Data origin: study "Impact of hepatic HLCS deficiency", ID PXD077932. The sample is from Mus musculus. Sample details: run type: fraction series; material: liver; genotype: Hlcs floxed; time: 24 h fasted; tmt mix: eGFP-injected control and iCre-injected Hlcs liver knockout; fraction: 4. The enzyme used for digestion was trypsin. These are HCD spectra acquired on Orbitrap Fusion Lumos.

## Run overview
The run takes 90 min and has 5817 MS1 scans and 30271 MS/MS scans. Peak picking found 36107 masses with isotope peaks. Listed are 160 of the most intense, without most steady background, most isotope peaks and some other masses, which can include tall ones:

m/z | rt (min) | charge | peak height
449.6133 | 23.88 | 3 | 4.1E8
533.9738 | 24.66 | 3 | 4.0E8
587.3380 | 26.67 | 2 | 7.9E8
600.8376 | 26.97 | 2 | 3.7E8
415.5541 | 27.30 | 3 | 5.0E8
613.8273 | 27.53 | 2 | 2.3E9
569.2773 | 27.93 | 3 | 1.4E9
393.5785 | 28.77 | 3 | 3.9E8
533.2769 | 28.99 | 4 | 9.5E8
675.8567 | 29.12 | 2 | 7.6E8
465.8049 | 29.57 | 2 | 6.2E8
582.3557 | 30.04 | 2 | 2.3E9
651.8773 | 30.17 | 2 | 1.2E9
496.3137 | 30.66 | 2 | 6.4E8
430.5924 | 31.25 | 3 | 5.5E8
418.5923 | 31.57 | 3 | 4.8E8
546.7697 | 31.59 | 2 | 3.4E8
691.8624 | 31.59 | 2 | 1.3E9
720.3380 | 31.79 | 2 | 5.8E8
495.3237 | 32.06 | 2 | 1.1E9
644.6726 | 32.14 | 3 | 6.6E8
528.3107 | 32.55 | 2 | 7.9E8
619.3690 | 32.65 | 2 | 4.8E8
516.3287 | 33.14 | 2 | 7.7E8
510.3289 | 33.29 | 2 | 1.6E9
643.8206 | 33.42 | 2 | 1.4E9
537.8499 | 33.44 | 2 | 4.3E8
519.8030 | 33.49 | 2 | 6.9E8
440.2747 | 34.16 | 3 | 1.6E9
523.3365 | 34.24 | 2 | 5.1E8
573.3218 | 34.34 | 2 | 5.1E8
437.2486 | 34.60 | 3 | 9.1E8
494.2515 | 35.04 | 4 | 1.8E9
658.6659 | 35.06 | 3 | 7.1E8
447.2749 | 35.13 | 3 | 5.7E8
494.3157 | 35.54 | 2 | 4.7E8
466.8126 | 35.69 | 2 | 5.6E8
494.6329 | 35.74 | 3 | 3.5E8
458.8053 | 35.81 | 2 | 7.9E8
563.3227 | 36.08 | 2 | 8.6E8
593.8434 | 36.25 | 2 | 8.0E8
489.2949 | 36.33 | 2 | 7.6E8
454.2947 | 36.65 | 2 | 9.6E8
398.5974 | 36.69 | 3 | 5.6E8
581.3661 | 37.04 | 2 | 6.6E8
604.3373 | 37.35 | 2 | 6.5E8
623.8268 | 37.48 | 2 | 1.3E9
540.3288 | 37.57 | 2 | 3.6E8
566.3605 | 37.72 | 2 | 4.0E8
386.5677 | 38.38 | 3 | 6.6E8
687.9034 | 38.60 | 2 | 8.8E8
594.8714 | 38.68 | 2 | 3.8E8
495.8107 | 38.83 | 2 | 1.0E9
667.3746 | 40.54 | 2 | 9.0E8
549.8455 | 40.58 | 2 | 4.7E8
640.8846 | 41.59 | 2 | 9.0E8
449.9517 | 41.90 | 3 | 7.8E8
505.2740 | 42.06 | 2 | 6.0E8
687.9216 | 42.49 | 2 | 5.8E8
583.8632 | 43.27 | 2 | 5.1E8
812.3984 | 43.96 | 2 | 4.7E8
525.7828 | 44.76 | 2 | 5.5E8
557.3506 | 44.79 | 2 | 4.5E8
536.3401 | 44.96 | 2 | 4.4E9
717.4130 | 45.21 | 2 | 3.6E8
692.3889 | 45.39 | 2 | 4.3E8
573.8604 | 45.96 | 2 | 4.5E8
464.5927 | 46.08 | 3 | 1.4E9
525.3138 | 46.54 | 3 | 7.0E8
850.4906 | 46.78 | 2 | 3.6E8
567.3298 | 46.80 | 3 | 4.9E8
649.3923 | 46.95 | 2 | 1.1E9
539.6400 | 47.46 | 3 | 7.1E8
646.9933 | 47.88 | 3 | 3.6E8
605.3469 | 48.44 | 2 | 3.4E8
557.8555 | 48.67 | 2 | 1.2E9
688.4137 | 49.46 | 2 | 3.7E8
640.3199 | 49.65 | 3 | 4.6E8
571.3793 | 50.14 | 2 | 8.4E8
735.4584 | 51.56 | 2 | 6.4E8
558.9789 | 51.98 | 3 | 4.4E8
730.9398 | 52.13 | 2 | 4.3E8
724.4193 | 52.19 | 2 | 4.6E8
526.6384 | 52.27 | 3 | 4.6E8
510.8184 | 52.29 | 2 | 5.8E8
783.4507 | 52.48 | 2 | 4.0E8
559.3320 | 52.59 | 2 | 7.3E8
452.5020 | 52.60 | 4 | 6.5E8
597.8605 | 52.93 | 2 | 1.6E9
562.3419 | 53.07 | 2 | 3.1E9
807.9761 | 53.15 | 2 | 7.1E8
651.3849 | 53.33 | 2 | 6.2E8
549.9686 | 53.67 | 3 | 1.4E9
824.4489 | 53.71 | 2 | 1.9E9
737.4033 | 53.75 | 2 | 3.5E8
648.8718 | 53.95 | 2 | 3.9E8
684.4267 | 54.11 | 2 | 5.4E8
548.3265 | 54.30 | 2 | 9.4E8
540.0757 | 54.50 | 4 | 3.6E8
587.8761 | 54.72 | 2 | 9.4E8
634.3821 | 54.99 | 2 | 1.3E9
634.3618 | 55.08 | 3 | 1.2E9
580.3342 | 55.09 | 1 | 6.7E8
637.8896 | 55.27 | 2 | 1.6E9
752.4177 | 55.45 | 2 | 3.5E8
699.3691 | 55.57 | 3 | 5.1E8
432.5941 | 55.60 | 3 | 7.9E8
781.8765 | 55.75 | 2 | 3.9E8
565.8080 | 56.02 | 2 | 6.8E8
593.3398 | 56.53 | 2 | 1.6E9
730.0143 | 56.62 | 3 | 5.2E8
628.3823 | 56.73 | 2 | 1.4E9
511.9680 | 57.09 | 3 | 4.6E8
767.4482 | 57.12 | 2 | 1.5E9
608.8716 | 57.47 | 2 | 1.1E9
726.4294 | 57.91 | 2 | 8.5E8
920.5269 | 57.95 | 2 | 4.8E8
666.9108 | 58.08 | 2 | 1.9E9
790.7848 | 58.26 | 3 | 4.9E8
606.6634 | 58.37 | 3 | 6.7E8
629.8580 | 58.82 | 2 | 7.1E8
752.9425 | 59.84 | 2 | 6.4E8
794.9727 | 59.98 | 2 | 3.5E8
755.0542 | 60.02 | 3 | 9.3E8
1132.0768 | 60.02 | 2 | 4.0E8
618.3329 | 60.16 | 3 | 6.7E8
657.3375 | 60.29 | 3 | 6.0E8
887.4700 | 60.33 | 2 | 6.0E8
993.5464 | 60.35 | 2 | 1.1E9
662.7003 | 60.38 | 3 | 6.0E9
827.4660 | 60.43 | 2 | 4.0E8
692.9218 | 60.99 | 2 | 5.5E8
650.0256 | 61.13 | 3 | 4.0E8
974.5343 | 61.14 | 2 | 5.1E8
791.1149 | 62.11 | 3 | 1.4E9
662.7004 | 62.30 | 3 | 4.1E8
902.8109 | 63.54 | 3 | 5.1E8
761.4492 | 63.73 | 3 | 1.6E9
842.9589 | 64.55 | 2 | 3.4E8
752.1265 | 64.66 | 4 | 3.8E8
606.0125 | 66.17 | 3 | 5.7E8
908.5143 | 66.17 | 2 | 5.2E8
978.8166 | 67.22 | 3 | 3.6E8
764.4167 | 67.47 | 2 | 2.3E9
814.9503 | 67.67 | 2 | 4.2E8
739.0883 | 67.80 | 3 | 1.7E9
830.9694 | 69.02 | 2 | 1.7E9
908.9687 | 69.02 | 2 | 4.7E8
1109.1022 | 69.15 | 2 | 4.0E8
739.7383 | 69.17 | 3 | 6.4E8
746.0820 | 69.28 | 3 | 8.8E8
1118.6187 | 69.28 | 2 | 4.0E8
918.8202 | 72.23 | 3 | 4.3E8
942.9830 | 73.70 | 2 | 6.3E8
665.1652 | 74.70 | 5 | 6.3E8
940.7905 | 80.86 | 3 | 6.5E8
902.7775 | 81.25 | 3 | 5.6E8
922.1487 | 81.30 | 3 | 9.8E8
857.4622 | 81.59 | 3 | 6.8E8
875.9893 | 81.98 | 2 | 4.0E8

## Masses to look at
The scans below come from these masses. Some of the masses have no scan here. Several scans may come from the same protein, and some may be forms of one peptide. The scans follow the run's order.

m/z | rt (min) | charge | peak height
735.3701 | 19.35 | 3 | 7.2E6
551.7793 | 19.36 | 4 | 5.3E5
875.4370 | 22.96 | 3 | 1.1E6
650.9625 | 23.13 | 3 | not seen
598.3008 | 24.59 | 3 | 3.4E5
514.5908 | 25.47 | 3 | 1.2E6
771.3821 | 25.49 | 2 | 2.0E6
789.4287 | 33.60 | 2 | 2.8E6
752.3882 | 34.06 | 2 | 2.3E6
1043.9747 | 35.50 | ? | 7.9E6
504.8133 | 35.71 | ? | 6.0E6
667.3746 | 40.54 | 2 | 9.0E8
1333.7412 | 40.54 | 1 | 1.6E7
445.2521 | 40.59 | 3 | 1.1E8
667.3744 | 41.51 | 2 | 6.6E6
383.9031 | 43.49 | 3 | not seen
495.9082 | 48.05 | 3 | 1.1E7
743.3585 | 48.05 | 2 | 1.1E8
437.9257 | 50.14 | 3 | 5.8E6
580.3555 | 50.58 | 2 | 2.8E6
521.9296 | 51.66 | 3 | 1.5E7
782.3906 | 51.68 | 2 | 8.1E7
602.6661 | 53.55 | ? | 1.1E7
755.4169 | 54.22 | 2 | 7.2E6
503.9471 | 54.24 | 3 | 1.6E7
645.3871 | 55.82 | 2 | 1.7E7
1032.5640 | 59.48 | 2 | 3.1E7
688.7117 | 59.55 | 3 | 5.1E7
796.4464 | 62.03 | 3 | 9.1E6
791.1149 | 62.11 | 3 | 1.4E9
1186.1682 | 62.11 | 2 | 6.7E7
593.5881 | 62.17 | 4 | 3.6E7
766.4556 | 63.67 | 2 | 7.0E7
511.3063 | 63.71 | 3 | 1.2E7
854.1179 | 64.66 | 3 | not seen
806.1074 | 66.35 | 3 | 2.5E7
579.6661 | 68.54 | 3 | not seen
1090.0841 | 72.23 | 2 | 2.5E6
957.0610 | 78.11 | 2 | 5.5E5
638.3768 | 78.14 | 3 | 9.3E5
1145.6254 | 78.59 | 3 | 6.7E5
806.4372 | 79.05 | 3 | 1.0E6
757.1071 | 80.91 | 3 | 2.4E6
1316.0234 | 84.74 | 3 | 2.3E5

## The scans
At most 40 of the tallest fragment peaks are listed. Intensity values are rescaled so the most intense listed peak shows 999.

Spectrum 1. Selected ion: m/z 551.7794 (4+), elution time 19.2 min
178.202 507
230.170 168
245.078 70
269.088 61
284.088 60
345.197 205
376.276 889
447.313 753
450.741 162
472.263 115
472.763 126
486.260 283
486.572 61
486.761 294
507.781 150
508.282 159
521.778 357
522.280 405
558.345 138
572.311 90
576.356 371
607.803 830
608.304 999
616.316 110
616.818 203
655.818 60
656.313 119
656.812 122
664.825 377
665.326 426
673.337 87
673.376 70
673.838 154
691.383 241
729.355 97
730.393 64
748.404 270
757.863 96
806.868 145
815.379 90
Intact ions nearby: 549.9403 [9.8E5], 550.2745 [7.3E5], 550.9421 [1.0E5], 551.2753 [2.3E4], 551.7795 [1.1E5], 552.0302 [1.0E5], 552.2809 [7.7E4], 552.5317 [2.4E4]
Peak assignments: 230.170 (cleaved tag) | 245.078 (int DE) | 345.197 (b1) | 376.276 (y1) | 447.313 (y2) | 450.741 (b6++) | 486.260 (b7++) | 486.761 (b7++ M+1) | 521.778 (b8++) | 522.280 (b8++ M+1) | 558.345 (y3-H2O) | 576.356 (y3) | 607.803 (b10++) | 608.304 (b10++ M+1) | 655.818 (b11-H2O++) | 656.313 (b11-NH3++) | 656.812 (b11-NH3++ M+1) | 664.825 (b11++) | 665.326 (b11++ M+1) | 673.376 (y4-H2O) | 691.383 (y4) | 730.393 (y5-H2O) | 748.404 (y5)
Match: [TMT6plex]-DSRPSQAAGDNQGDEAK[TMT6plex] (prob. 0.99)

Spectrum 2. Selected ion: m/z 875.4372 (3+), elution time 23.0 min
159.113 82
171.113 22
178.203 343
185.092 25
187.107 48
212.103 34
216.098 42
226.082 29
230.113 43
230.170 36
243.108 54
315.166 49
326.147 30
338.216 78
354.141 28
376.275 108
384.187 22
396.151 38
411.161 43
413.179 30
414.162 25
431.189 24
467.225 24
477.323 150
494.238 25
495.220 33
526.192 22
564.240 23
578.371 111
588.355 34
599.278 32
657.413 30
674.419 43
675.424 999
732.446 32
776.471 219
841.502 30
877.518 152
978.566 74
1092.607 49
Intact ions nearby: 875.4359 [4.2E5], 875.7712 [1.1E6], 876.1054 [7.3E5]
Peak assignments: 159.113 (a2) | 187.107 (b2) | 212.103 (int QT-H2O) | 216.098 (int TN) | 230.113 (int QT) | 230.170 (cleaved tag) | 243.108 (int QN) | 315.166 (b3) | 338.216 (y4++) | 376.275 (y1) | 431.189 (int QTNS) | 477.323 (y2) | 578.371 (y3) | 599.278 (b6-H2O) | 657.413 (y4-H2O) | 675.424 (y4) | 776.471 (y5) | 877.518 (y6) | 978.566 (y7) | 1092.607 (y8)
Match: SVQTNSVQNQGSSSQNTTTPTTK[TMT6plex] (prob. 0.90)

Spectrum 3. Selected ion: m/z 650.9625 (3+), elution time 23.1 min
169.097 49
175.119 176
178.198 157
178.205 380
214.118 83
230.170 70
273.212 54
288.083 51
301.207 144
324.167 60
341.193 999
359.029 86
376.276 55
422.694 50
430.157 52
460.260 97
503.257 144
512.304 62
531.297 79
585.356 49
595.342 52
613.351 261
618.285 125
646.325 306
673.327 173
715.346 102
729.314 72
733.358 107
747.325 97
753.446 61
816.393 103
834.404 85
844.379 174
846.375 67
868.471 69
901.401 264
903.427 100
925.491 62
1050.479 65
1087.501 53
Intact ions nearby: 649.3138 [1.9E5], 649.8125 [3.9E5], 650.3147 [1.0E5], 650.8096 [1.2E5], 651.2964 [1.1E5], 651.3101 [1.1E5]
Peak assignments: 175.119 (y1) | 230.170 (cleaved tag) | 422.694 (y7++) | 460.260 (b2) | 503.257 (y4) | 531.297 (b3) | 618.285 (y5) | 646.325 (b4) | 715.346 (b5-H2O) | 729.314 (y6-H2O) | 733.358 (b5) | 747.325 (y6) | 816.393 (b6-H2O) | 834.404 (b6) | 844.379 (y7) | 901.401 (y8) | 903.427 (b7-H2O) | 1050.479 (b8)
Match: [TMT6plex]-TEADSTSEGPEDEAQR (prob. 0.99)

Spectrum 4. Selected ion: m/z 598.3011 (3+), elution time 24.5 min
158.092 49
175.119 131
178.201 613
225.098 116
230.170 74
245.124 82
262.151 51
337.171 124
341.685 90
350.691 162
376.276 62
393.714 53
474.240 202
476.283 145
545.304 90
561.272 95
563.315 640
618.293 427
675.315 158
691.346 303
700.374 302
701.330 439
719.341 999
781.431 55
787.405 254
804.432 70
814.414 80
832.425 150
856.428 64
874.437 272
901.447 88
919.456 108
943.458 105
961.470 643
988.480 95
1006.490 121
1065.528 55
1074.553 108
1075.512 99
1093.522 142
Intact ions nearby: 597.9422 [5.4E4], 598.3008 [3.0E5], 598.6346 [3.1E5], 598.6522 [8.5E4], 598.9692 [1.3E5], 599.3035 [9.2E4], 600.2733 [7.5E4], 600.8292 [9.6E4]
Peak assignments: 158.092 (y1-NH3) | 175.119 (y1) | 225.098 (int SH) | 230.170 (cleaved tag) | 245.124 (y2-NH3) | 262.151 (y2) | 341.685 (y6-H2O++) | 350.691 (y6++) | 474.240 (b2) | 476.283 (y4) | 545.304 (y5-H2O) | 561.272 (b3) | 563.315 (y5) | 618.293 (b4) | 691.346 (a5) | 700.374 (y6) | 701.330 (b5-H2O) | 719.341 (b5) | 787.405 (y7) | 804.432 (a6) | 814.414 (b6-H2O) | 832.425 (b6) | 856.428 (y8-H2O) | 874.437 (y8) | 901.447 (b7-H2O) | 919.456 (b7) | 943.458 (y9-H2O) | 961.470 (y9) | 988.480 (b8-H2O) | 1006.490 (b8) | 1065.528 (a9) | 1074.553 (y10) | 1075.512 (b9-H2O) | 1093.522 (b9)
Match: [TMT6plex]-EDSGTISSSHSTLSR (prob. 0.99)

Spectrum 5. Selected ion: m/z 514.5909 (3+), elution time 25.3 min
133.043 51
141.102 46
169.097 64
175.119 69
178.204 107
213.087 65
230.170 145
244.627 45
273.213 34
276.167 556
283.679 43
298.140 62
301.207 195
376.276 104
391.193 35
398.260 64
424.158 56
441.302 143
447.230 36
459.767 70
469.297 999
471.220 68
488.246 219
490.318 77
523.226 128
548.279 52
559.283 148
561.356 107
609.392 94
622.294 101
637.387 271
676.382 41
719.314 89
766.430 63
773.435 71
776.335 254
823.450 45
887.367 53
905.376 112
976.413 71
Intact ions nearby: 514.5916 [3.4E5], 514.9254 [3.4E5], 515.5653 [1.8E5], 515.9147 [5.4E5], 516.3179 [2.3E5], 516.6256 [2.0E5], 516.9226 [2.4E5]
Peak assignments: 133.043 (immonium C(cam)) | 141.102 (int PA-CO) | 169.097 (int PA) | 175.119 (y1) | 213.087 (int PD) | 230.170 (cleaved tag) | 244.627 (y4++) | 273.213 (a1) | 276.167 (y2) | 298.140 (int PAE) | 301.207 (b1) | 391.193 (y3) | 398.260 (b2) | 441.302 (a3) | 469.297 (b3) | 471.220 (y4-NH3) | 488.246 (y4) | 559.283 (y5) | 609.392 (a5) | 637.387 (b5) | 719.314 (y6) | 766.430 (b6) | 776.335 (y7) | 823.450 (b7) | 887.367 (y8-H2O) | 905.376 (y8) | 976.413 (y9)
Match: [TMT6plex]-APAPAEGC[Carbamidomethyl]APDTR (prob. 0.99)

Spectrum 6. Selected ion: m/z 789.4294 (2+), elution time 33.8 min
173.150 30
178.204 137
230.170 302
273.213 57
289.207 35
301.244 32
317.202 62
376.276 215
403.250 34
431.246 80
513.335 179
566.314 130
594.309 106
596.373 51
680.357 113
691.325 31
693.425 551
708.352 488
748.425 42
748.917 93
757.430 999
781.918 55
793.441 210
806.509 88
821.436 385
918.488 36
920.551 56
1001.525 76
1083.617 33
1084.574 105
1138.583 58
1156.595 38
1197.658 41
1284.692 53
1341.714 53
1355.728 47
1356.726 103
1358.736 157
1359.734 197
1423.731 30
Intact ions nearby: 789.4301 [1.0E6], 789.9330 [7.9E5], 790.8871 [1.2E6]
Peak assignments: 230.170 (cleaved tag) | 289.207 (a1) | 317.202 (b1) | 376.276 (y1) | 403.250 (a2) | 431.246 (b2) | 513.335 (y2) | 566.314 (a3) | 594.309 (b3) | 596.373 (y3-CH4SO) | 680.357 (a4) | 691.325 (b4-NH3) | 693.425 (y4-CH4SO) | 708.352 (b4) | 757.430 (y4) | 793.441 (a5) | 806.509 (y5-CH4SO) | 821.436 (b5) | 918.488 (b6) | 920.551 (y6-CH4SO) | 1001.525 (b7-CH4SO) | 1083.617 (y7-CH4SO) | 1138.583 (b8-CH4SO) | 1197.658 (y8-CH4SO)
Match: [TMT6plex]-SNYNLPM[Oxidation]HK[TMT6plex] (prob. 0.99)

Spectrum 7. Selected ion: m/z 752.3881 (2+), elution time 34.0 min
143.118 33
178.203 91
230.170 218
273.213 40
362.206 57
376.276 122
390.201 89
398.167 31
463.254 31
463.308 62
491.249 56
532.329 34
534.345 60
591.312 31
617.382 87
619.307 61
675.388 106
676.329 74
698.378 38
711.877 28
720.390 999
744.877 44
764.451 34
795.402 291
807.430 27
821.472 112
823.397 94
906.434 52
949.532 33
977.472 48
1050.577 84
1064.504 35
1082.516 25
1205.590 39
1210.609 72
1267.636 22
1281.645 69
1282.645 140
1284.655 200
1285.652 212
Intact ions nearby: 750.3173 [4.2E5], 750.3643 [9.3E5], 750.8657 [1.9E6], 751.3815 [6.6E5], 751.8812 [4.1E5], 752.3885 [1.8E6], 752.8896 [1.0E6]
Peak assignments: 230.170 (cleaved tag) | 362.206 (a1) | 376.276 (y1) | 390.201 (b1) | 463.254 (a2) | 463.308 (y2) | 491.249 (b2) | 534.345 (y3) | 591.312 (a3) | 617.382 (y4-CH4SO) | 619.307 (b3) | 676.329 (b4) | 720.390 (precursor-CH4SO++) | 764.451 (y5-CH4SO) | 795.402 (a5) | 821.472 (y6-CH4SO) | 823.397 (b5) | 906.434 (b6-CH4SO) | 949.532 (y7-CH4SO) | 977.472 (b7-CH4SO) | 1050.577 (y8-CH4SO) | 1064.504 (b8-CH4SO)
Match: [TMT6plex]-C[Carbamidomethyl]TQGFM[Oxidation]ASK[TMT6plex] (prob. 0.99)

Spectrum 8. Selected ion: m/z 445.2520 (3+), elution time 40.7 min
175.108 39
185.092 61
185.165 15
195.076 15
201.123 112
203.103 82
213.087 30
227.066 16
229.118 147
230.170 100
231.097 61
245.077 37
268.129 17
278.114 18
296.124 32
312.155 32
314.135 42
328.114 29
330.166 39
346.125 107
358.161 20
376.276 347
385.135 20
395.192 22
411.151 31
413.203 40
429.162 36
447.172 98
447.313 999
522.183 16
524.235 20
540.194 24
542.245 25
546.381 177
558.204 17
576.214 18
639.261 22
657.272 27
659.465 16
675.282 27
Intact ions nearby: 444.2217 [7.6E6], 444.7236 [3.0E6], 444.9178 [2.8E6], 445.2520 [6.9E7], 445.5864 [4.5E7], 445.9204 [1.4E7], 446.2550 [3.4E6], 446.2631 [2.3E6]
Peak assignments: 175.108 (int TT-CO) | 185.092 (int TT-H2O) | 201.123 (a2) | 203.103 (int TT) | 213.087 (int ET-H2O) | 227.066 (int ED-H2O) | 229.118 (b2) | 230.170 (cleaved tag) | 231.097 (int ET) | 245.077 (int ED) | 312.155 (b3-H2O) | 328.114 (int TED-H2O) | 330.166 (b3) | 346.125 (int TED) | 358.161 (int EDL) | 376.276 (y1) | 413.203 (b4-H2O) | 447.172 (int TTED) | 447.313 (y2) | 542.245 (b5-H2O) | 546.381 (y3) | 657.272 (b6-H2O) | 659.465 (y4) | 675.282 (b6)
Match: VETTEDLVAK[TMT6plex] (prob. 0.99)

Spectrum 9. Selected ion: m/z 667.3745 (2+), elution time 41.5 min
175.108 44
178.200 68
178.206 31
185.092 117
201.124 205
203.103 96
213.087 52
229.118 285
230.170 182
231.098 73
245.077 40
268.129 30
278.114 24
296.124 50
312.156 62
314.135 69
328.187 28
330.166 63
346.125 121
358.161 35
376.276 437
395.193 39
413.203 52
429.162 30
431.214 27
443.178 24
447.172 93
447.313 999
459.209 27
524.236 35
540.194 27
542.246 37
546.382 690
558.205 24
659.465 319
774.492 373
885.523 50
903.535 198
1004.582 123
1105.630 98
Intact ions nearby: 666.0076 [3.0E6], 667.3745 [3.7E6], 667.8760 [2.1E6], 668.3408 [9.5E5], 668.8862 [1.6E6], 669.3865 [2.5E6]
Same neutral mass as scan 8, at another charge. Shared peaks include scan 8's b2, b3, y1, y2, y3 and y4.
Peak assignments: 175.108 (int TT-CO) | 185.092 (int TT-H2O) | 201.124 (a2) | 203.103 (int TT) | 213.087 (int ET-H2O) | 229.118 (b2) | 230.170 (cleaved tag) | 231.098 (int ET) | 245.077 (int ED) | 312.156 (b3-H2O) | 328.187 (int DLV) | 330.166 (b3) | 346.125 (int TED) | 358.161 (int EDL) | 376.276 (y1) | 413.203 (b4-H2O) | 431.214 (b4) | 447.172 (int TTED) | 447.313 (y2) | 459.209 (int TEDL) | 542.246 (b5-H2O) | 546.382 (y3) | 659.465 (y4) | 774.492 (y5) | 885.523 (y6-H2O) | 903.535 (y6) | 1004.582 (y7) | 1105.630 (y8)
Match: VETTEDLVAK[TMT6plex] (prob. 0.99)

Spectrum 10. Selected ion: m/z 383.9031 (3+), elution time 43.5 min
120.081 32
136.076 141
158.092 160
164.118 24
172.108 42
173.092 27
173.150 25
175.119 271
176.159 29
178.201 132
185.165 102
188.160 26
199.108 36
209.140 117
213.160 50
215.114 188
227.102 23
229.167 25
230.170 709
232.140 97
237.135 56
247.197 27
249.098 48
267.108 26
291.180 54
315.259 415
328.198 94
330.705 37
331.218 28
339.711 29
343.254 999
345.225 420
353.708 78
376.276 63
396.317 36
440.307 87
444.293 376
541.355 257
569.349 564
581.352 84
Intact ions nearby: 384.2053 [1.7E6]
Peak assignments: 158.092 (y1-NH3) | 175.119 (y1) | 185.165 (int VL-CO) | 199.108 (int PE-CO) | 209.140 (int HV-CO) | 213.160 (int VL) | 215.114 (y2-NH3) | 227.102 (int PE) | 230.170 (cleaved tag) | 232.140 (y2) | 237.135 (int HV) | 249.098 (int EH-H2O) | 267.108 (int EH) | 291.180 (y5++) | 315.259 (a1) | 328.198 (y3-NH3) | 343.254 (b1) | 345.225 (y3) | 353.708 (b4++) | 440.307 (b2) | 444.293 (y4) | 541.355 (a3) | 569.349 (b3) | 581.352 (y5)
Match: [TMT6plex]-IPEHVLGR (prob. 0.99)

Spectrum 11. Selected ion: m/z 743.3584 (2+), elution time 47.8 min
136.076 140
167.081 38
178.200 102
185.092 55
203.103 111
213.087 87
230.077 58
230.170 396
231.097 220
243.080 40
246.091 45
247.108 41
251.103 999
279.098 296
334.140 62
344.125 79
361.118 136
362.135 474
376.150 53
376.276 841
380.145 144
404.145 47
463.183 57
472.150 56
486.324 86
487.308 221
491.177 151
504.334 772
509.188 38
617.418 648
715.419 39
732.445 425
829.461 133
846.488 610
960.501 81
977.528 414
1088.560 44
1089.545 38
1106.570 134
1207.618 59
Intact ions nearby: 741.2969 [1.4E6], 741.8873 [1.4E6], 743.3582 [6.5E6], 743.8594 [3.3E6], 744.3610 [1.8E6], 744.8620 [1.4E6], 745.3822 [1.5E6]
Peak assignments: 136.076 (immonium Y) | 203.103 (int TE-CO) | 213.087 (int TE-H2O) | 230.077 (int ND) | 230.170 (cleaved tag) | 231.097 (int TE) | 246.091 (int MN) | 251.103 (a2) | 279.098 (b2) | 361.118 (int MND) | 362.135 (b3-H2O) | 376.276 (y1) | 380.145 (b3) | 486.324 (y2-H2O) | 487.308 (y2-NH3) | 491.177 (b4-H2O) | 504.334 (y2) | 509.188 (b4) | 617.418 (y3) | 715.419 (y4-NH3) | 732.445 (y4) | 829.461 (y5-NH3) | 846.488 (y5) | 960.501 (y6-NH3) | 977.528 (y6) | 1088.560 (y7-H2O) | 1089.545 (y7-NH3) | 1106.570 (y7) | 1207.618 (y8)
Match: DYTEMNDLQK[TMT6plex] (prob. 0.99)

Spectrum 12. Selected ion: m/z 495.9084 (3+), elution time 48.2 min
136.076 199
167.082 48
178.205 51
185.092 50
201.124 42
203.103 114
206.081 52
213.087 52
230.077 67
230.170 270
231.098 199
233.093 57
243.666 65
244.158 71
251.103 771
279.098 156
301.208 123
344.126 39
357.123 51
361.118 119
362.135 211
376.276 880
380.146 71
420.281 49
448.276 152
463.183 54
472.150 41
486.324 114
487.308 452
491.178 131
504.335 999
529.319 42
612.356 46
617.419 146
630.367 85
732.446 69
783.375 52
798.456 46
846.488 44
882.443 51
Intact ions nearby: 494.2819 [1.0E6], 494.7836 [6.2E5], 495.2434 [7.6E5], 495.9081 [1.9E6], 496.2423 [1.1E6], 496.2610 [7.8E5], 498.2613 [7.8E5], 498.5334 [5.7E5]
Same neutral mass as scan 11, at another charge and at about the same time. Shared peaks include scan 11's b2, b3, y1, y2, y3, y4 and y5.
Peak assignments: 136.076 (immonium Y) | 203.103 (int TE-CO) | 213.087 (int TE-H2O) | 230.077 (int ND) | 230.170 (cleaved tag) | 231.098 (int TE) | 244.158 (y2-NH3++) | 251.103 (a2) | 279.098 (b2) | 361.118 (int MND) | 362.135 (b3-H2O) | 376.276 (y1) | 380.146 (b3) | 486.324 (y2-H2O) | 487.308 (y2-NH3) | 491.178 (b4-H2O) | 504.335 (y2) | 617.419 (y3) | 732.446 (y4) | 846.488 (y5)
Match: DYTEMNDLQK[TMT6plex] (prob. 0.99)

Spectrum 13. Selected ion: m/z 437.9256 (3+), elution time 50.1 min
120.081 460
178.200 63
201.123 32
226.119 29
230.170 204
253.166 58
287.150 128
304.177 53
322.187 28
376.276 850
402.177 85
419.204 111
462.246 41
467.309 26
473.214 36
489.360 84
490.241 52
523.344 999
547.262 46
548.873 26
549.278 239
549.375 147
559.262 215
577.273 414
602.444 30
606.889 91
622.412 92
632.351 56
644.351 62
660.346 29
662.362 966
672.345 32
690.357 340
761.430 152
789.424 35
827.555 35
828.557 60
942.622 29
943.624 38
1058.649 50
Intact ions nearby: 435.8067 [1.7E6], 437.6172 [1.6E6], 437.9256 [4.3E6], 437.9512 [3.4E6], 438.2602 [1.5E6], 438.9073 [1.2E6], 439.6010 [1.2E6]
Peak assignments: 120.081 (immonium F) | 201.123 (int SL) | 230.170 (cleaved tag) | 287.150 (b2-NH3) | 304.177 (b2) | 376.276 (y1) | 402.177 (b3-NH3) | 419.204 (b3) | 462.246 (a4) | 473.214 (b4-NH3) | 490.241 (b4) | 523.344 (y2) | 549.278 (a5) | 559.262 (b5-H2O) | 577.273 (b5) | 622.412 (y3) | 662.362 (a6) | 672.345 (b6-H2O) | 690.357 (b6) | 761.430 (a7) | 789.424 (b7)
Match: FRDASLVFK[TMT6plex] (prob. 0.99)

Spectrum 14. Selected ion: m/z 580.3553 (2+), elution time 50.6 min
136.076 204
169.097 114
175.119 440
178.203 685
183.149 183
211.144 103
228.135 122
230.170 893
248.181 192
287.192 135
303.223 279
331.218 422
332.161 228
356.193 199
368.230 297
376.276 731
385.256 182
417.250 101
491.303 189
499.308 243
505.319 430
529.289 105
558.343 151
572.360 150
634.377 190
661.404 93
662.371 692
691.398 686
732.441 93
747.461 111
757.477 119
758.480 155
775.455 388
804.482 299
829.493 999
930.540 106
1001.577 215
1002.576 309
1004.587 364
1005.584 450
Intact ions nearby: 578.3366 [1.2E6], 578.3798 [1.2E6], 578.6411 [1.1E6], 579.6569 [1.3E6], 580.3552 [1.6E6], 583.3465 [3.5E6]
Peak assignments: 136.076 (immonium Y) | 175.119 (y1) | 230.170 (cleaved tag) | 303.223 (a1) | 331.218 (b1) | 332.161 (int PAY) | 368.230 (y3-NH3) | 385.256 (y3) | 499.308 (b3) | 634.377 (a4) | 661.404 (y5) | 662.371 (b4) | 732.441 (y6) | 747.461 (a5) | 775.455 (b5) | 829.493 (y7)
Match: [TMT6plex]-TPAYIPIR (prob. 0.99)

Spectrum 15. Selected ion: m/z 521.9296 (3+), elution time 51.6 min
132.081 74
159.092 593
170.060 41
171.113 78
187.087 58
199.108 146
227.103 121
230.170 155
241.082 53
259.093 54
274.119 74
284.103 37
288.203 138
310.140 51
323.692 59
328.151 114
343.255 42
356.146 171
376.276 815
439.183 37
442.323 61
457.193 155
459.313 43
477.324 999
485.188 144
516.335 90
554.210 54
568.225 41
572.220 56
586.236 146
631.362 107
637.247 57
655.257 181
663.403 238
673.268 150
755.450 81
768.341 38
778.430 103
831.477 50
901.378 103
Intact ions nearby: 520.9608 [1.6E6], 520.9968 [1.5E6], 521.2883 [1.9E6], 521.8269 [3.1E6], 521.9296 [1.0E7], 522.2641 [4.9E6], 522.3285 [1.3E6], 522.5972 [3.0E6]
Peak assignments: 159.092 (immonium W) | 171.113 (a2) | 199.108 (b2) | 227.103 (int PE) | 230.170 (cleaved tag) | 241.082 (int EE-H2O) | 259.093 (int EE) | 310.140 (b3-H2O) | 323.692 (y3-NH3++) | 328.151 (b3) | 356.146 (int PEE) | 376.276 (y1) | 439.183 (b4-H2O) | 457.193 (b4) | 459.313 (y2-H2O) | 477.324 (y2) | 485.188 (int PEEE) | 568.225 (b5-H2O) | 572.220 (int PEEES) | 586.236 (b5) | 655.257 (b6-H2O) | 663.403 (y3) | 673.268 (b6) | 768.341 (b7-H2O) | 778.430 (y4) | 901.378 (b8)
Match: TPEEESIDWTK[TMT6plex] (prob. 0.98)

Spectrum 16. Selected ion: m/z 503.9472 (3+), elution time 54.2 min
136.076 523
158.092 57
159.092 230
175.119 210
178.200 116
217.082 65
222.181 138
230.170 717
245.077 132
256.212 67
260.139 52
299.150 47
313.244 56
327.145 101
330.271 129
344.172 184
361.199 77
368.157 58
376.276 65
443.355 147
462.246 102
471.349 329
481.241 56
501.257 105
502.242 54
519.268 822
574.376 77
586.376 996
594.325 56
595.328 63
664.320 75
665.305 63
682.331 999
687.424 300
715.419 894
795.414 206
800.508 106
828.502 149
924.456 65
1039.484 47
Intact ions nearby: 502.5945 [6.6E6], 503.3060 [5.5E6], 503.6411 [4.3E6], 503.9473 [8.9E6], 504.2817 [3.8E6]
Peak assignments: 136.076 (immonium Y) | 158.092 (y1-NH3) | 159.092 (immonium W) | 175.119 (y1) | 217.082 (int DE-CO) | 230.170 (cleaved tag) | 245.077 (int DE) | 260.139 (y4++) | 330.271 (a1) | 344.172 (y2-NH3) | 361.199 (y2) | 443.355 (a2) | 462.246 (y3) | 471.349 (b2) | 501.257 (y4-H2O) | 502.242 (y4-NH3) | 519.268 (y4) | 586.376 (b3) | 664.320 (y5-H2O) | 665.305 (y5-NH3) | 682.331 (y5) | 687.424 (a4) | 715.419 (b4) | 795.414 (y6) | 800.508 (a5) | 828.502 (b5) | 924.456 (y7) | 1039.484 (y8)
Match: K[TMT6plex]LDELYGTWR (prob. 0.90); [TMT6plex]-KLDELYGTWR (prob. 0.10)

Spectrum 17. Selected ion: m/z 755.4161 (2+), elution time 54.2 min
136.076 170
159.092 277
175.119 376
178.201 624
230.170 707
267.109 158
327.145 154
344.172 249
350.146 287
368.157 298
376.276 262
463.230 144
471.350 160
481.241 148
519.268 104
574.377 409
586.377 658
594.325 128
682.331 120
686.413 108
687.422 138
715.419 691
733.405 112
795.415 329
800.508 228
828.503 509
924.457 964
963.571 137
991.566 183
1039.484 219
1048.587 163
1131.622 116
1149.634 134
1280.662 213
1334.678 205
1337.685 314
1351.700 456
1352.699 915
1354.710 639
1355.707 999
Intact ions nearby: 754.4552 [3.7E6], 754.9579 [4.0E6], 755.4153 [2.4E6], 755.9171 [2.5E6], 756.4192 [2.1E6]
Same neutral mass as scan 16, in a different charge state and at about the same time. The peaks in common include scan 16's b4, b5, y1, y4, y5, y6, y7 and y8.
Peak assignments: 136.076 (immonium Y) | 159.092 (immonium W) | 175.119 (y1) | 230.170 (cleaved tag) | 344.172 (y2-NH3) | 471.350 (b2) | 519.268 (y4) | 586.377 (b3) | 682.331 (y5) | 687.422 (a4) | 715.419 (b4) | 795.415 (y6) | 800.508 (a5) | 828.503 (b5) | 924.457 (y7) | 963.571 (a6) | 991.566 (b6) | 1039.484 (y8) | 1048.587 (b7) | 1131.622 (b8-H2O) | 1149.634 (b8)
Match: K[TMT6plex]LDELYGTWR (prob. 0.95)

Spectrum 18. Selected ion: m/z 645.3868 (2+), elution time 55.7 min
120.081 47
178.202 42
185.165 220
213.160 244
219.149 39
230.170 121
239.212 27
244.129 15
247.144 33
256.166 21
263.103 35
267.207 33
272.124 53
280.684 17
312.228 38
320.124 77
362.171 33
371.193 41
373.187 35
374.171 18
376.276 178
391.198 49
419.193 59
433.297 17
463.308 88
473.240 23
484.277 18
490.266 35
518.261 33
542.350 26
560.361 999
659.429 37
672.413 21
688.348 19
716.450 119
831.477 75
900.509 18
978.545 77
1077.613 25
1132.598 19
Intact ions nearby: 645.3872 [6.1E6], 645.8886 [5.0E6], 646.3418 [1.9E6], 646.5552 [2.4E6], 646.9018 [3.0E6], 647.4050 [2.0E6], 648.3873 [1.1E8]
Peak assignments: 120.081 (immonium F) | 185.165 (a2) | 213.160 (b2) | 219.149 (int VF-CO) | 230.170 (cleaved tag) | 247.144 (int VF) | 263.103 (int FD) | 272.124 (int DGV) | 312.228 (b3) | 320.124 (int FDG) | 362.171 (int VFD) | 376.276 (y1) | 419.193 (int VFDG) | 463.308 (y2) | 542.350 (y3-H2O) | 560.361 (y3) | 659.429 (y4) | 716.450 (y5) | 831.477 (y6) | 978.545 (y7) | 1077.613 (y8)
Match: VIVFDGVPSK[TMT6plex] (prob. 0.99)

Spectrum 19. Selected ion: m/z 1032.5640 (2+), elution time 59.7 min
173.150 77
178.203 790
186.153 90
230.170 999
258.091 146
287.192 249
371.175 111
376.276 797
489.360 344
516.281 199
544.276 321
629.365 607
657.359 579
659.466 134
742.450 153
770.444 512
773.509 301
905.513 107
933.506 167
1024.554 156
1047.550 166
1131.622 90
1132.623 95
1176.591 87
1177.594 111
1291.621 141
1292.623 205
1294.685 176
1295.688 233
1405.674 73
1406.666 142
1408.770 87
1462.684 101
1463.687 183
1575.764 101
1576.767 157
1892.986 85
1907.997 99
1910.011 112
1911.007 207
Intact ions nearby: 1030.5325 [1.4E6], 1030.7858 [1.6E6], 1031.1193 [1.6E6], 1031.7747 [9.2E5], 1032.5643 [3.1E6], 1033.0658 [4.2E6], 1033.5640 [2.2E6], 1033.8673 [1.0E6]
Peak assignments: 230.170 (cleaved tag) | 258.091 (int PC[Carbamidomethyl]) | 287.192 (b1) | 371.175 (int PC[Carbamidomethyl]I) | 376.276 (y1) | 489.360 (y2) | 516.281 (a3) | 544.276 (b3) | 629.365 (a4) | 657.359 (b4) | 659.466 (y4) | 742.450 (a5) | 770.444 (b5) | 773.509 (y5) | 905.513 (a6) | 933.506 (b6) | 1047.550 (b7) | 1131.622 (y8) | 1132.623 (y8 M+1) | 1176.591 (b8) | 1177.594 (b8 M+1) | 1291.621 (b9) | 1292.623 (b9 M+1) | 1294.685 (y9) | 1295.688 (y9 M+1) | 1405.674 (b10) | 1462.684 (b11) | 1575.764 (b12) | 1576.767 (b12 M+1)
Match: [TMT6plex]-GPC[Carbamidomethyl]IIYNEDNGIIK[TMT6plex] (prob. 0.99)

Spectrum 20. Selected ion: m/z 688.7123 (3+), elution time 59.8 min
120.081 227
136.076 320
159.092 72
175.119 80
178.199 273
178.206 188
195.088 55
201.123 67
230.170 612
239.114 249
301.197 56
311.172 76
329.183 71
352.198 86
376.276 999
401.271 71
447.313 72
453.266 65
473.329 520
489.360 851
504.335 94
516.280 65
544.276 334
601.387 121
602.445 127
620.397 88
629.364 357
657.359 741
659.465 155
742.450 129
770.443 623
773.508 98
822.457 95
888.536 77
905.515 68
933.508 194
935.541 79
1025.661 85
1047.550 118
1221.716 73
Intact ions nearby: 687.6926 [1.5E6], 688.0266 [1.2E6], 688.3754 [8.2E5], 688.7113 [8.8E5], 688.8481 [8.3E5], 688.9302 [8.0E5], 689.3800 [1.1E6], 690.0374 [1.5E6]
Same neutral mass as scan 19, in a different charge state and at about the same time. Recurring here: scan 19's b4, b5, b6, b7, y1, y2, y4 and y5.
Peak assignments: 136.076 (immonium Y) | 230.170 (cleaved tag) | 376.276 (y1) | 489.360 (y2) | 516.280 (a3) | 544.276 (b3) | 602.445 (y3) | 629.364 (a4) | 657.359 (b4) | 659.465 (y4) | 742.450 (a5) | 770.443 (b5) | 773.508 (y5) | 888.536 (y6) | 905.515 (a6) | 933.508 (b6) | 1047.550 (b7)
Match: [TMT6plex]-GPC[Carbamidomethyl]IIYNEDNGIIK[TMT6plex] (prob. 0.99)

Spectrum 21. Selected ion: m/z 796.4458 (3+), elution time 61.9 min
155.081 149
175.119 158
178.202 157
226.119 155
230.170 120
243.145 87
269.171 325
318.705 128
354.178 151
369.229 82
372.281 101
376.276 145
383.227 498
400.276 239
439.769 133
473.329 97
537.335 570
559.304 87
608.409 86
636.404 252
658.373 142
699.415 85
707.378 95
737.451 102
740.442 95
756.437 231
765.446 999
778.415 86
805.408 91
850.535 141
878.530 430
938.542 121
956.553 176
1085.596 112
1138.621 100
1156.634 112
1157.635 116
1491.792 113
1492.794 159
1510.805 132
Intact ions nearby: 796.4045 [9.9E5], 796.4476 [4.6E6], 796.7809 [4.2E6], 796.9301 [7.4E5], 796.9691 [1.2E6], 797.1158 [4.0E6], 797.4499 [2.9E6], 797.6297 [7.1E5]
Peak assignments: 155.081 (int PG) | 175.119 (y1) | 226.119 (int PGA) | 230.170 (cleaved tag) | 269.171 (b3++) | 318.705 (b4++) | 354.178 (int PGAQ) | 372.281 (a2) | 383.227 (b5++) | 400.276 (b2) | 439.769 (b6++) | 537.335 (b3) | 608.409 (a4) | 636.404 (b4) | 699.415 (y6) | 737.451 (a5) | 756.437 (y7) | 765.446 (b5) | 850.535 (a6) | 878.530 (b6) | 938.542 (y9-H2O) | 956.553 (y9) | 1085.596 (y10) | 1138.621 (y11-H2O) | 1156.634 (y11) | 1157.635 (y11 M+1) | 1491.792 (y15-H2O) | 1492.794 (y15-H2O M+1)
Match: [TMT6plex]-GIHVEIPGAQAESLGP[Oxidation]LQVAR (prob. 0.70)

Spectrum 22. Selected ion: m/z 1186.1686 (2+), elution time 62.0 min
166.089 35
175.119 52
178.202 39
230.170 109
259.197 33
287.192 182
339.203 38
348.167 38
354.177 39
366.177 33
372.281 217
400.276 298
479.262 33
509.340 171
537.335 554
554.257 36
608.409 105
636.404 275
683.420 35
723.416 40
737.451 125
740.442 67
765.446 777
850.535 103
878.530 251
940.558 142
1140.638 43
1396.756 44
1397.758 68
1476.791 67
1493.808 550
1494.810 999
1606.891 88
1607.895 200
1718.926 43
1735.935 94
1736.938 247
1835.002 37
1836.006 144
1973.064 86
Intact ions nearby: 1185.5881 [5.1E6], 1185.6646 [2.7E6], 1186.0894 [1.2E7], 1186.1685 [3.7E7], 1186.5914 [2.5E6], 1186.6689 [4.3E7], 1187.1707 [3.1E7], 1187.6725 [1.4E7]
Peak assignments: 175.119 (y1) | 230.170 (cleaved tag) | 259.197 (a1) | 287.192 (b1) | 339.203 (int PLQ) | 348.167 (int HVE-H2O) | 354.177 (int PGAQ) | 366.177 (int HVE) | 372.281 (a2) | 400.276 (b2) | 479.262 (int IHVE) | 509.340 (a3) | 537.335 (b3) | 554.257 (int PGAQAE) | 608.409 (a4) | 636.404 (b4) | 683.420 (y6) | 723.416 (y7-NH3) | 737.451 (a5) | 740.442 (y7) | 765.446 (b5) | 850.535 (a6) | 878.530 (b6) | 940.558 (y9) | 1140.638 (y11) | 1396.756 (y14) | 1397.758 (y14 M+1) | 1476.791 (y15-NH3) | 1493.808 (y15) | 1606.891 (y16) | 1735.935 (y17) | 1835.002 (y18)
Match: [TMT6plex]-GIHVEIPGAQAESLGPLQVAR (prob. 0.99)

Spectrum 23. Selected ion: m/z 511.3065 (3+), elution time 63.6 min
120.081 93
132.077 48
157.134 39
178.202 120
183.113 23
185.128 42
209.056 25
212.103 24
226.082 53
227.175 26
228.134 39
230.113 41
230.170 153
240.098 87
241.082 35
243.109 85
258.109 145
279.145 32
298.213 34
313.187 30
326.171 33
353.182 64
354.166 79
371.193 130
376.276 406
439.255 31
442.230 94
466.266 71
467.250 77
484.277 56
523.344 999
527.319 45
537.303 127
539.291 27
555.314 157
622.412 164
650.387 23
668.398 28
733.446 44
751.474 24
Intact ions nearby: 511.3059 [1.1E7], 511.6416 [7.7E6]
Peak assignments: 120.081 (immonium F) | 157.134 (int LA-CO) | 185.128 (int LA) | 227.175 (int IL) | 228.134 (int IN) | 230.113 (a2) | 230.170 (cleaved tag) | 240.098 (b2-H2O) | 241.082 (b2-NH3) | 243.109 (int NQ) | 258.109 (b2) | 298.213 (int ILA) | 353.182 (b3-H2O) | 354.166 (b3-NH3) | 371.193 (b3) | 376.276 (y1) | 466.266 (b4-H2O) | 467.250 (b4-NH3) | 484.277 (b4) | 523.344 (y2) | 527.319 (a5) | 537.303 (b5-H2O) | 555.314 (b5) | 622.412 (y3) | 650.387 (b6-H2O) | 668.398 (b6) | 733.446 (y4-NH3)
Match: QEILAINQVFK[TMT6plex] (prob. 0.99)

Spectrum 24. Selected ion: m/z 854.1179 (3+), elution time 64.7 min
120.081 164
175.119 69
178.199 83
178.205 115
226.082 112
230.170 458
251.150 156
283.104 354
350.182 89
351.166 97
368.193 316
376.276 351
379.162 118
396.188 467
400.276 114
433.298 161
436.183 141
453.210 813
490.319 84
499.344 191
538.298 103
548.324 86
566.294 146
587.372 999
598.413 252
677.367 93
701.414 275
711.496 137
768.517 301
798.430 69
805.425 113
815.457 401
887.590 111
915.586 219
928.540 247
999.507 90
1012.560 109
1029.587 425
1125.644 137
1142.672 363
Peak assignments: 120.081 (immonium F) | 230.170 (cleaved tag) | 376.276 (y1) | 400.276 (b2) | 433.298 (y2) | 499.344 (b3) | 548.324 (y3) | 598.413 (b4) | 677.367 (y4) | 711.496 (b5) | 768.517 (b6) | 805.425 (y5) | 887.590 (a7) | 915.586 (b7) | 999.507 (y7)
Match: [TMT6plex]-GLVVLGFPC[Carbamidomethyl]NQFGHQEN[Deamidated]GK[TMT6plex] (prob. 0.99)

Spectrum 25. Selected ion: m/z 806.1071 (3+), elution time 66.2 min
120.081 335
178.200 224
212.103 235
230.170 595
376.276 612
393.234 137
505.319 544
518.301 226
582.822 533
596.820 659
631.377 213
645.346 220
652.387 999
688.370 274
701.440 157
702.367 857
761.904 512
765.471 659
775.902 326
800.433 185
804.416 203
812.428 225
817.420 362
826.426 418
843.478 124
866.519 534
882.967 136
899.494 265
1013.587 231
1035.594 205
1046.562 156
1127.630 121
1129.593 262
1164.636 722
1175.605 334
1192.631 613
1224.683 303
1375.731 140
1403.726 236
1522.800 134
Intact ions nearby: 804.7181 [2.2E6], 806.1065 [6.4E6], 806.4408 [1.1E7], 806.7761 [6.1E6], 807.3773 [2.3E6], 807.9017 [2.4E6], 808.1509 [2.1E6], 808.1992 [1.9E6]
Peak assignments: 120.081 (immonium F) | 212.103 (int PN) | 230.170 (cleaved tag) | 376.276 (y1) | 393.234 (b1) | 505.319 (y2) | 596.820 (b9++) | 631.377 (b3-NH3) | 645.346 (b10++) | 652.387 (y3) | 702.367 (b11++) | 765.471 (y4) | 775.902 (b12++) | 800.433 (precursor-NH3+++) | 817.420 (b13-H2O++) | 826.426 (b13++) | 866.519 (y5) | 882.967 (b14++) | 899.494 (b7-NH3) | 1013.587 (y6) | 1046.562 (b8-NH3) | 1127.630 (y7) | 1164.636 (a9) | 1175.605 (b9-NH3) | 1192.631 (b9) | 1224.683 (y8) | 1375.731 (a11) | 1403.726 (b11)
Match: [TMT6plex]-YVRPGGGFEPNFTLFEK[TMT6plex] (prob. 0.99)

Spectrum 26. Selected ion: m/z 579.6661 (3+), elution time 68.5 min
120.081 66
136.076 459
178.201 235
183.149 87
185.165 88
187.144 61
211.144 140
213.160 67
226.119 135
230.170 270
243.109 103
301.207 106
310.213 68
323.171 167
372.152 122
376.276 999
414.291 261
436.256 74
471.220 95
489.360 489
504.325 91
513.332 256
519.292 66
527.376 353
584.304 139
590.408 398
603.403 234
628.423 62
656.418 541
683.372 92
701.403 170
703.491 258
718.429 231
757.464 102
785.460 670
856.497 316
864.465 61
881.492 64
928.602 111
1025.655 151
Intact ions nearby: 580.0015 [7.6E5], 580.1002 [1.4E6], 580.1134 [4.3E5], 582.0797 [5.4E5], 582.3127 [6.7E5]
Peak assignments: 136.076 (immonium Y) | 230.170 (cleaved tag) | 301.207 (b1) | 376.276 (y1) | 414.291 (b2) | 489.360 (y2) | 527.376 (b3) | 603.403 (y3) | 628.423 (a4) | 656.418 (b4) | 701.403 (y4-NH3) | 718.429 (y4) | 757.464 (a5) | 785.460 (b5) | 856.497 (b6) | 864.465 (y5-NH3) | 881.492 (y5)
Match: [TMT6plex]-ALLEEAYDNLK[TMT6plex] (prob. 0.99)

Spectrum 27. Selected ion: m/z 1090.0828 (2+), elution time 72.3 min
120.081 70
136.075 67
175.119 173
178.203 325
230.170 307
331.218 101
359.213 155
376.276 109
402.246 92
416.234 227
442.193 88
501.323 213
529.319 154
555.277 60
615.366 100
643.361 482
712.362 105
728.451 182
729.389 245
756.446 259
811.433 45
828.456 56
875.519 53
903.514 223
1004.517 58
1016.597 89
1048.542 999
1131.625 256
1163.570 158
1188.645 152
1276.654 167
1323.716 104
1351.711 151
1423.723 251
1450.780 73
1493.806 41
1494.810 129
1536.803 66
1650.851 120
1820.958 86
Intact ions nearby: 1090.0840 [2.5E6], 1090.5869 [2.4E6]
Peak assignments: 120.081 (immonium F) | 136.075 (immonium Y) | 175.119 (y1) | 230.170 (cleaved tag) | 331.218 (a1) | 359.213 (b1) | 402.246 (y3) | 416.234 (b2) | 442.193 (int PTEN) | 501.323 (a3) | 529.319 (b3) | 555.277 (int PTENL) | 615.366 (a4) | 643.361 (b4) | 712.362 (y12++) | 728.451 (a5) | 729.389 (y6) | 756.446 (b5) | 811.433 (y7-NH3) | 828.456 (y7) | 875.519 (a6) | 903.514 (b6) | 1016.597 (b7) | 1048.542 (y9) | 1131.625 (b8) | 1163.570 (y10) | 1188.645 (b9) | 1276.654 (y11) | 1323.716 (a10) | 1351.711 (b10) | 1423.723 (y12) | 1450.780 (b11) | 1536.803 (y13) | 1650.851 (y14) | 1820.958 (y16)
Match: [TMT6plex]-EGINIFLDGYVPTENLR (prob. 0.99)

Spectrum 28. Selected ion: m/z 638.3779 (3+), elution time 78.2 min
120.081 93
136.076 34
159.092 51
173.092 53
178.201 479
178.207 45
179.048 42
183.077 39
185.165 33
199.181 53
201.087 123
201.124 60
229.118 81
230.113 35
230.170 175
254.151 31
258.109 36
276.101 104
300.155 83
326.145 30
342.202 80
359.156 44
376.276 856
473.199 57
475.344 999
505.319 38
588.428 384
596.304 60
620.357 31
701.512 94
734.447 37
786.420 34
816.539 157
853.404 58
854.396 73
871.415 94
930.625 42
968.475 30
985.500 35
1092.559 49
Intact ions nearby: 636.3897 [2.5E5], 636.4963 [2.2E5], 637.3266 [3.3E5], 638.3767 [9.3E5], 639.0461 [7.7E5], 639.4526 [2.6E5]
Peak assignments: 173.092 (a2) | 183.077 (b2-H2O) | 201.087 (b2) | 201.124 (int LD-CO) | 229.118 (int LD) | 230.113 (int TQ) | 230.170 (cleaved tag) | 258.109 (int QE) | 300.155 (b3) | 342.202 (int LLD) | 359.156 (int TQE) | 376.276 (y1) | 473.199 (int NTQE) | 475.344 (y2) | 588.428 (y3) | 596.304 (b6-H2O) | 701.512 (y4) | 816.539 (y5) | 853.404 (b8-H2O) | 854.396 (b8-NH3) | 871.415 (b8)
Match: EAVVNTQELLDLLVK[TMT6plex] (prob. 0.99)

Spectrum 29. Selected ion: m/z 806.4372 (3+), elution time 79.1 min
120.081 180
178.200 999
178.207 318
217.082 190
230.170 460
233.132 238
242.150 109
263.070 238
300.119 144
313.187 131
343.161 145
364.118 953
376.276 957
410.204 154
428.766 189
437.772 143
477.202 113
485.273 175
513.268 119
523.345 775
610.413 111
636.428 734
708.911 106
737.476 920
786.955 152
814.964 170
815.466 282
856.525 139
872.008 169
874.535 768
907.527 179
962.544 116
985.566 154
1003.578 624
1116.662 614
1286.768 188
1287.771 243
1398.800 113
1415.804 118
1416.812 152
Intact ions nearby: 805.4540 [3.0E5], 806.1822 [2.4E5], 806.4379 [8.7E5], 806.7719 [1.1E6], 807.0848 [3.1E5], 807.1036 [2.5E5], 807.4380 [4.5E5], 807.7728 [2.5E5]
Peak assignments: 120.081 (immonium F) | 217.082 (b2) | 230.170 (cleaved tag) | 242.150 (int IQ) | 263.070 (int DM[Oxidation]) | 300.119 (b3-CH4SO) | 313.187 (int IQA) | 343.161 (int GGVE) | 364.118 (b3) | 376.276 (y1) | 428.766 (y5-H2O++) | 437.772 (y5++) | 477.202 (b4) | 523.345 (y2) | 636.428 (y3) | 737.476 (y4) | 814.964 (y13++) | 815.466 (y13++ M+1) | 856.525 (y5-H2O) | 874.535 (y5) | 962.544 (y16-NH3++) | 985.566 (y6-H2O) | 1003.578 (y6) | 1116.662 (y7) | 1286.768 (y9) | 1287.771 (y9 M+1) | 1415.804 (y10) | 1416.812 (y10 M+1)
Match: TDM[Oxidation]IQALGGVEGILEHTLFK[TMT6plex] (prob. 0.99)

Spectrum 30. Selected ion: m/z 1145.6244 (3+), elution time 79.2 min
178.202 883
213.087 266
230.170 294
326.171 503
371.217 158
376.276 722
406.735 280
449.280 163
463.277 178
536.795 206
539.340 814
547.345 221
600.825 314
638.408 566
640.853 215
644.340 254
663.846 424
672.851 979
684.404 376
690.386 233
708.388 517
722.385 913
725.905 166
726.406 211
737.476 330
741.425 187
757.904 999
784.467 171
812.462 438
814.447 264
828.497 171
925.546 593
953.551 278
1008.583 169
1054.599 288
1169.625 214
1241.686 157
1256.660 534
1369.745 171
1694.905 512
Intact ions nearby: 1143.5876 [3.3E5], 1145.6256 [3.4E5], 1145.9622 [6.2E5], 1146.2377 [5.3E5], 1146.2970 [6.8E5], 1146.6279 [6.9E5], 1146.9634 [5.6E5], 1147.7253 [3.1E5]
Peak assignments: 213.087 (int PD) | 230.170 (cleaved tag) | 326.171 (int LPD) | 371.217 (b5++) | 376.276 (y1) | 406.735 (b6++) | 463.277 (b7++) | 536.795 (b8++) | 539.340 (y2) | 547.345 (b3) | 600.825 (b9++) | 638.408 (y3) | 644.340 (b10++) | 663.846 (b11-H2O++) | 672.851 (b11++) | 684.404 (b4) | 722.385 (b12++) | 737.476 (y4) | 741.425 (b5) | 757.904 (b13++) | 784.467 (a6) | 812.462 (b6) | 814.447 (b14++) | 925.546 (b7) | 953.551 (y6) | 1008.583 (b8-CH4SO) | 1054.599 (y7) | 1169.625 (y8) | 1256.660 (y9) | 1369.745 (y10) | 1694.905 (y13)
Match: [TMT6plex]-GLFHGAIM[Oxidation]QSGVALLPDLISDTSEVVYK[TMT6plex] (prob. 0.99)

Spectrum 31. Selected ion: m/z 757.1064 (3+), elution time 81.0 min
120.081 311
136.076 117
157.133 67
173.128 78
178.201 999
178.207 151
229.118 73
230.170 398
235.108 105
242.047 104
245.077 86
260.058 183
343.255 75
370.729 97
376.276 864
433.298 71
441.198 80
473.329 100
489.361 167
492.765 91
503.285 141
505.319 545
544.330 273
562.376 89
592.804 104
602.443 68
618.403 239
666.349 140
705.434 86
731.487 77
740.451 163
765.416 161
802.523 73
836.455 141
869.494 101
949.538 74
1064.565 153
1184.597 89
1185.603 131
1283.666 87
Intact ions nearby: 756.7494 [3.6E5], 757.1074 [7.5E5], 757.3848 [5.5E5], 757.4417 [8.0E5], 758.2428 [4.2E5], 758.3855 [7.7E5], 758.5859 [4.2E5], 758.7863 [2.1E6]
Peak assignments: 230.170 (cleaved tag) | 376.276 (y1) | 441.198 (int PVED) | 505.319 (y2) | 544.330 (b3) | 618.403 (y3) | 731.487 (y4) | 740.451 (b5) | 802.523 (y5) | 869.494 (b6) | 1184.597 (b9) | 1283.666 (b10)
Match: [TMT6plex]-SLNPVEDEAVIAALLEK[TMT6plex] (prob. 0.99)

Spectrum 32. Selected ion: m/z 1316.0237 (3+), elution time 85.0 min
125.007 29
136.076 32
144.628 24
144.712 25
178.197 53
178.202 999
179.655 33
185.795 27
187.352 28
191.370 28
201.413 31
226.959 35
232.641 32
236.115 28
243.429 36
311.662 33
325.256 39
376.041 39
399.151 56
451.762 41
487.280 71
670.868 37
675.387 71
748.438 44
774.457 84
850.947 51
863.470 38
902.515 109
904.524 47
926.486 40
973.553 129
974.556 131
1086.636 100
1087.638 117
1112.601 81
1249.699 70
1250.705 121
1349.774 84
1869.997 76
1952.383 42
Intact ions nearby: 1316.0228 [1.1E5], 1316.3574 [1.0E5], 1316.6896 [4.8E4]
Peak assignments: none
Match: none found
Seems to contain ions of: [TMT6plex]-GSITSVQAIYVPADDLTDPAPATTFAHLDATTVLSR (3+), giving 675.387 (b5) | 774.457 (b6) | 902.515 (b7) | 973.553 (b8) | 1086.636 (b9) | 1112.601 (y10) | 1249.699 (b10)

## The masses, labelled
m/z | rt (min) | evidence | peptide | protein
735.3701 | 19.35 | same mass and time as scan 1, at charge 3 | [TMT6plex]-DSRPSQAAGDNQGDEAK[TMT6plex] | Thrap3
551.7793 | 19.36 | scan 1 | [TMT6plex]-DSRPSQAAGDNQGDEAK[TMT6plex] | Thrap3
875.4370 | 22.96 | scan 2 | SVQTNSVQNQGSSSQNTTTPTTK[TMT6plex] | Inf2
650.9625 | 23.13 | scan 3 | [TMT6plex]-TEADSTSEGPEDEAQR | Inf2
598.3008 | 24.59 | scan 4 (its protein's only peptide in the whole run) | [TMT6plex]-EDSGTISSSHSTLSR | Anks4b (rests on one peptide)
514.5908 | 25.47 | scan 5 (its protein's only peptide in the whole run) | [TMT6plex]-APAPAEGC[Carbamidomethyl]APDTR | Rnf149 (rests on one peptide)
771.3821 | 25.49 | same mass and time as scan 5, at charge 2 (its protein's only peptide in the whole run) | [TMT6plex]-APAPAEGC[Carbamidomethyl]APDTR | Rnf149 (rests on one peptide)
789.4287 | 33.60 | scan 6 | [TMT6plex]-SNYNLPM[Oxidation]HK[TMT6plex] | Rpl4
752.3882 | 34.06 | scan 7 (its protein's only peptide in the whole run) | [TMT6plex]-C[Carbamidomethyl]TQGFM[Oxidation]ASK[TMT6plex] | Vtn (rests on one peptide)
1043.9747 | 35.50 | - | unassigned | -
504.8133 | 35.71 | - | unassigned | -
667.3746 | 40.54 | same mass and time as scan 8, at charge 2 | VETTEDLVAK[TMT6plex] | Etfb
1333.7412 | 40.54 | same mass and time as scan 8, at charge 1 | VETTEDLVAK[TMT6plex] | Etfb
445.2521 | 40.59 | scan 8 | VETTEDLVAK[TMT6plex] | Etfb
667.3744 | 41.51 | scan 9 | VETTEDLVAK[TMT6plex] | Etfb
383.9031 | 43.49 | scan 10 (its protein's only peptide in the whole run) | [TMT6plex]-IPEHVLGR | Map2k5 (rests on one peptide)
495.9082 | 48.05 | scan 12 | DYTEMNDLQK[TMT6plex] | Gpx1
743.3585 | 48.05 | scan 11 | DYTEMNDLQK[TMT6plex] | Gpx1
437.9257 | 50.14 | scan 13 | FRDASLVFK[TMT6plex] | Abce1
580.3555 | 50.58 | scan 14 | [TMT6plex]-TPAYIPIR | Colgalt1
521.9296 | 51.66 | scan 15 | TPEEESIDWTK[TMT6plex] | Lman2
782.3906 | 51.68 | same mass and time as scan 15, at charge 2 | TPEEESIDWTK[TMT6plex] | Lman2
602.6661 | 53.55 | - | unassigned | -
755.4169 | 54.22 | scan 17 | K[TMT6plex]LDELYGTWR | Rpl4
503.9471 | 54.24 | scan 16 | K[TMT6plex]LDELYGTWR (site uncertain) | Rpl4
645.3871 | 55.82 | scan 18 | VIVFDGVPSK[TMT6plex] | Abce1
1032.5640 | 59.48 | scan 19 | [TMT6plex]-GPC[Carbamidomethyl]IIYNEDNGIIK[TMT6plex] | Rpl4
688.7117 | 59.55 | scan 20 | [TMT6plex]-GPC[Carbamidomethyl]IIYNEDNGIIK[TMT6plex] | Rpl4
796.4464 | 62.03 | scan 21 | [TMT6plex]-GIHVEIPGAQAESLGP[Oxidation]LQVAR (uncertain) | Etfb, if the peptide is right
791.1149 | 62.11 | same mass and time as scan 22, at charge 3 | [TMT6plex]-GIHVEIPGAQAESLGPLQVAR | Etfb
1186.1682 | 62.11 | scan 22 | [TMT6plex]-GIHVEIPGAQAESLGPLQVAR | Etfb
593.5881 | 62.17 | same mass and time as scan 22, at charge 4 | [TMT6plex]-GIHVEIPGAQAESLGPLQVAR | Etfb
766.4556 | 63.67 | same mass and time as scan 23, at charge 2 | QEILAINQVFK[TMT6plex] | Ces2a
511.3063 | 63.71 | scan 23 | QEILAINQVFK[TMT6plex] | Ces2a
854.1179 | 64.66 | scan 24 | [TMT6plex]-GLVVLGFPC[Carbamidomethyl]NQFGHQEN[Deamidated]GK[TMT6plex] | Gpx1
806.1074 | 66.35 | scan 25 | [TMT6plex]-YVRPGGGFEPNFTLFEK[TMT6plex] | Gpx1
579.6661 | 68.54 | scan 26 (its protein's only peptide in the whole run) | [TMT6plex]-ALLEEAYDNLK[TMT6plex] | Tmf1 (rests on one peptide)
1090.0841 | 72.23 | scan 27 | [TMT6plex]-EGINIFLDGYVPTENLR | Abce1
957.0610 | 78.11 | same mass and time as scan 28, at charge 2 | EAVVNTQELLDLLVK[TMT6plex] | Prpf8
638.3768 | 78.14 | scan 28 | EAVVNTQELLDLLVK[TMT6plex] | Prpf8
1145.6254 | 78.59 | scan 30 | [TMT6plex]-GLFHGAIM[Oxidation]QSGVALLPDLISDTSEVVYK[TMT6plex] | Ces2a
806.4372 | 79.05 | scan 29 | TDM[Oxidation]IQALGGVEGILEHTLFK[TMT6plex] | Prpf8
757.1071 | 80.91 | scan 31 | [TMT6plex]-SLNPVEDEAVIAALLEK[TMT6plex] | Nsun2
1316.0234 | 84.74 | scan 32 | unassigned | -

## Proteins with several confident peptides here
- Scans 2 and 3: 2 peptides of Inverted formin-2 (Inf2, Q0GNC1). These scans cover residues 359-381 and 1168-1183 of its 1273 residues.
- Scans 6, 16, 17, 19 and 20: 3 peptides of Large ribosomal subunit protein uL4 (Rpl4, Q9D8E6). These scans cover residues 206-219, 259-268 and 275-283 of its 419 residues.
- Scans 8, 9 and 22: 2 peptides of Electron transfer flavoprotein subunit beta (Etfb, Q9DCW4). These scans cover residues 86-106 and 239-248 of its 255 residues. Scan 21 may belong here too.
- Scans 11, 12, 24 and 25: 3 peptides of Glutathione peroxidase 1 (Gpx1, P11352). These scans cover residues 53-62, 68-86 and 96-112 of its 201 residues.
- Scans 13, 18 and 27: 3 peptides of ATP-binding cassette sub-family E member 1 (Abce1, P61222). These scans cover residues 307-332 and 532-541 of its 599 residues.
- Scans 23 and 30: 2 peptides of Pyrethroid hydrolase Ces2a (Ces2a, Q8QZR3). These scans cover residues 244-271 and 297-307 of its 558 residues.
- Scans 28 and 29: 2 peptides of Pre-mRNA-processing-splicing factor 8 (Prpf8, Q99PV0). These scans cover residues 1276-1290 and 1472-1491 of its 2335 residues.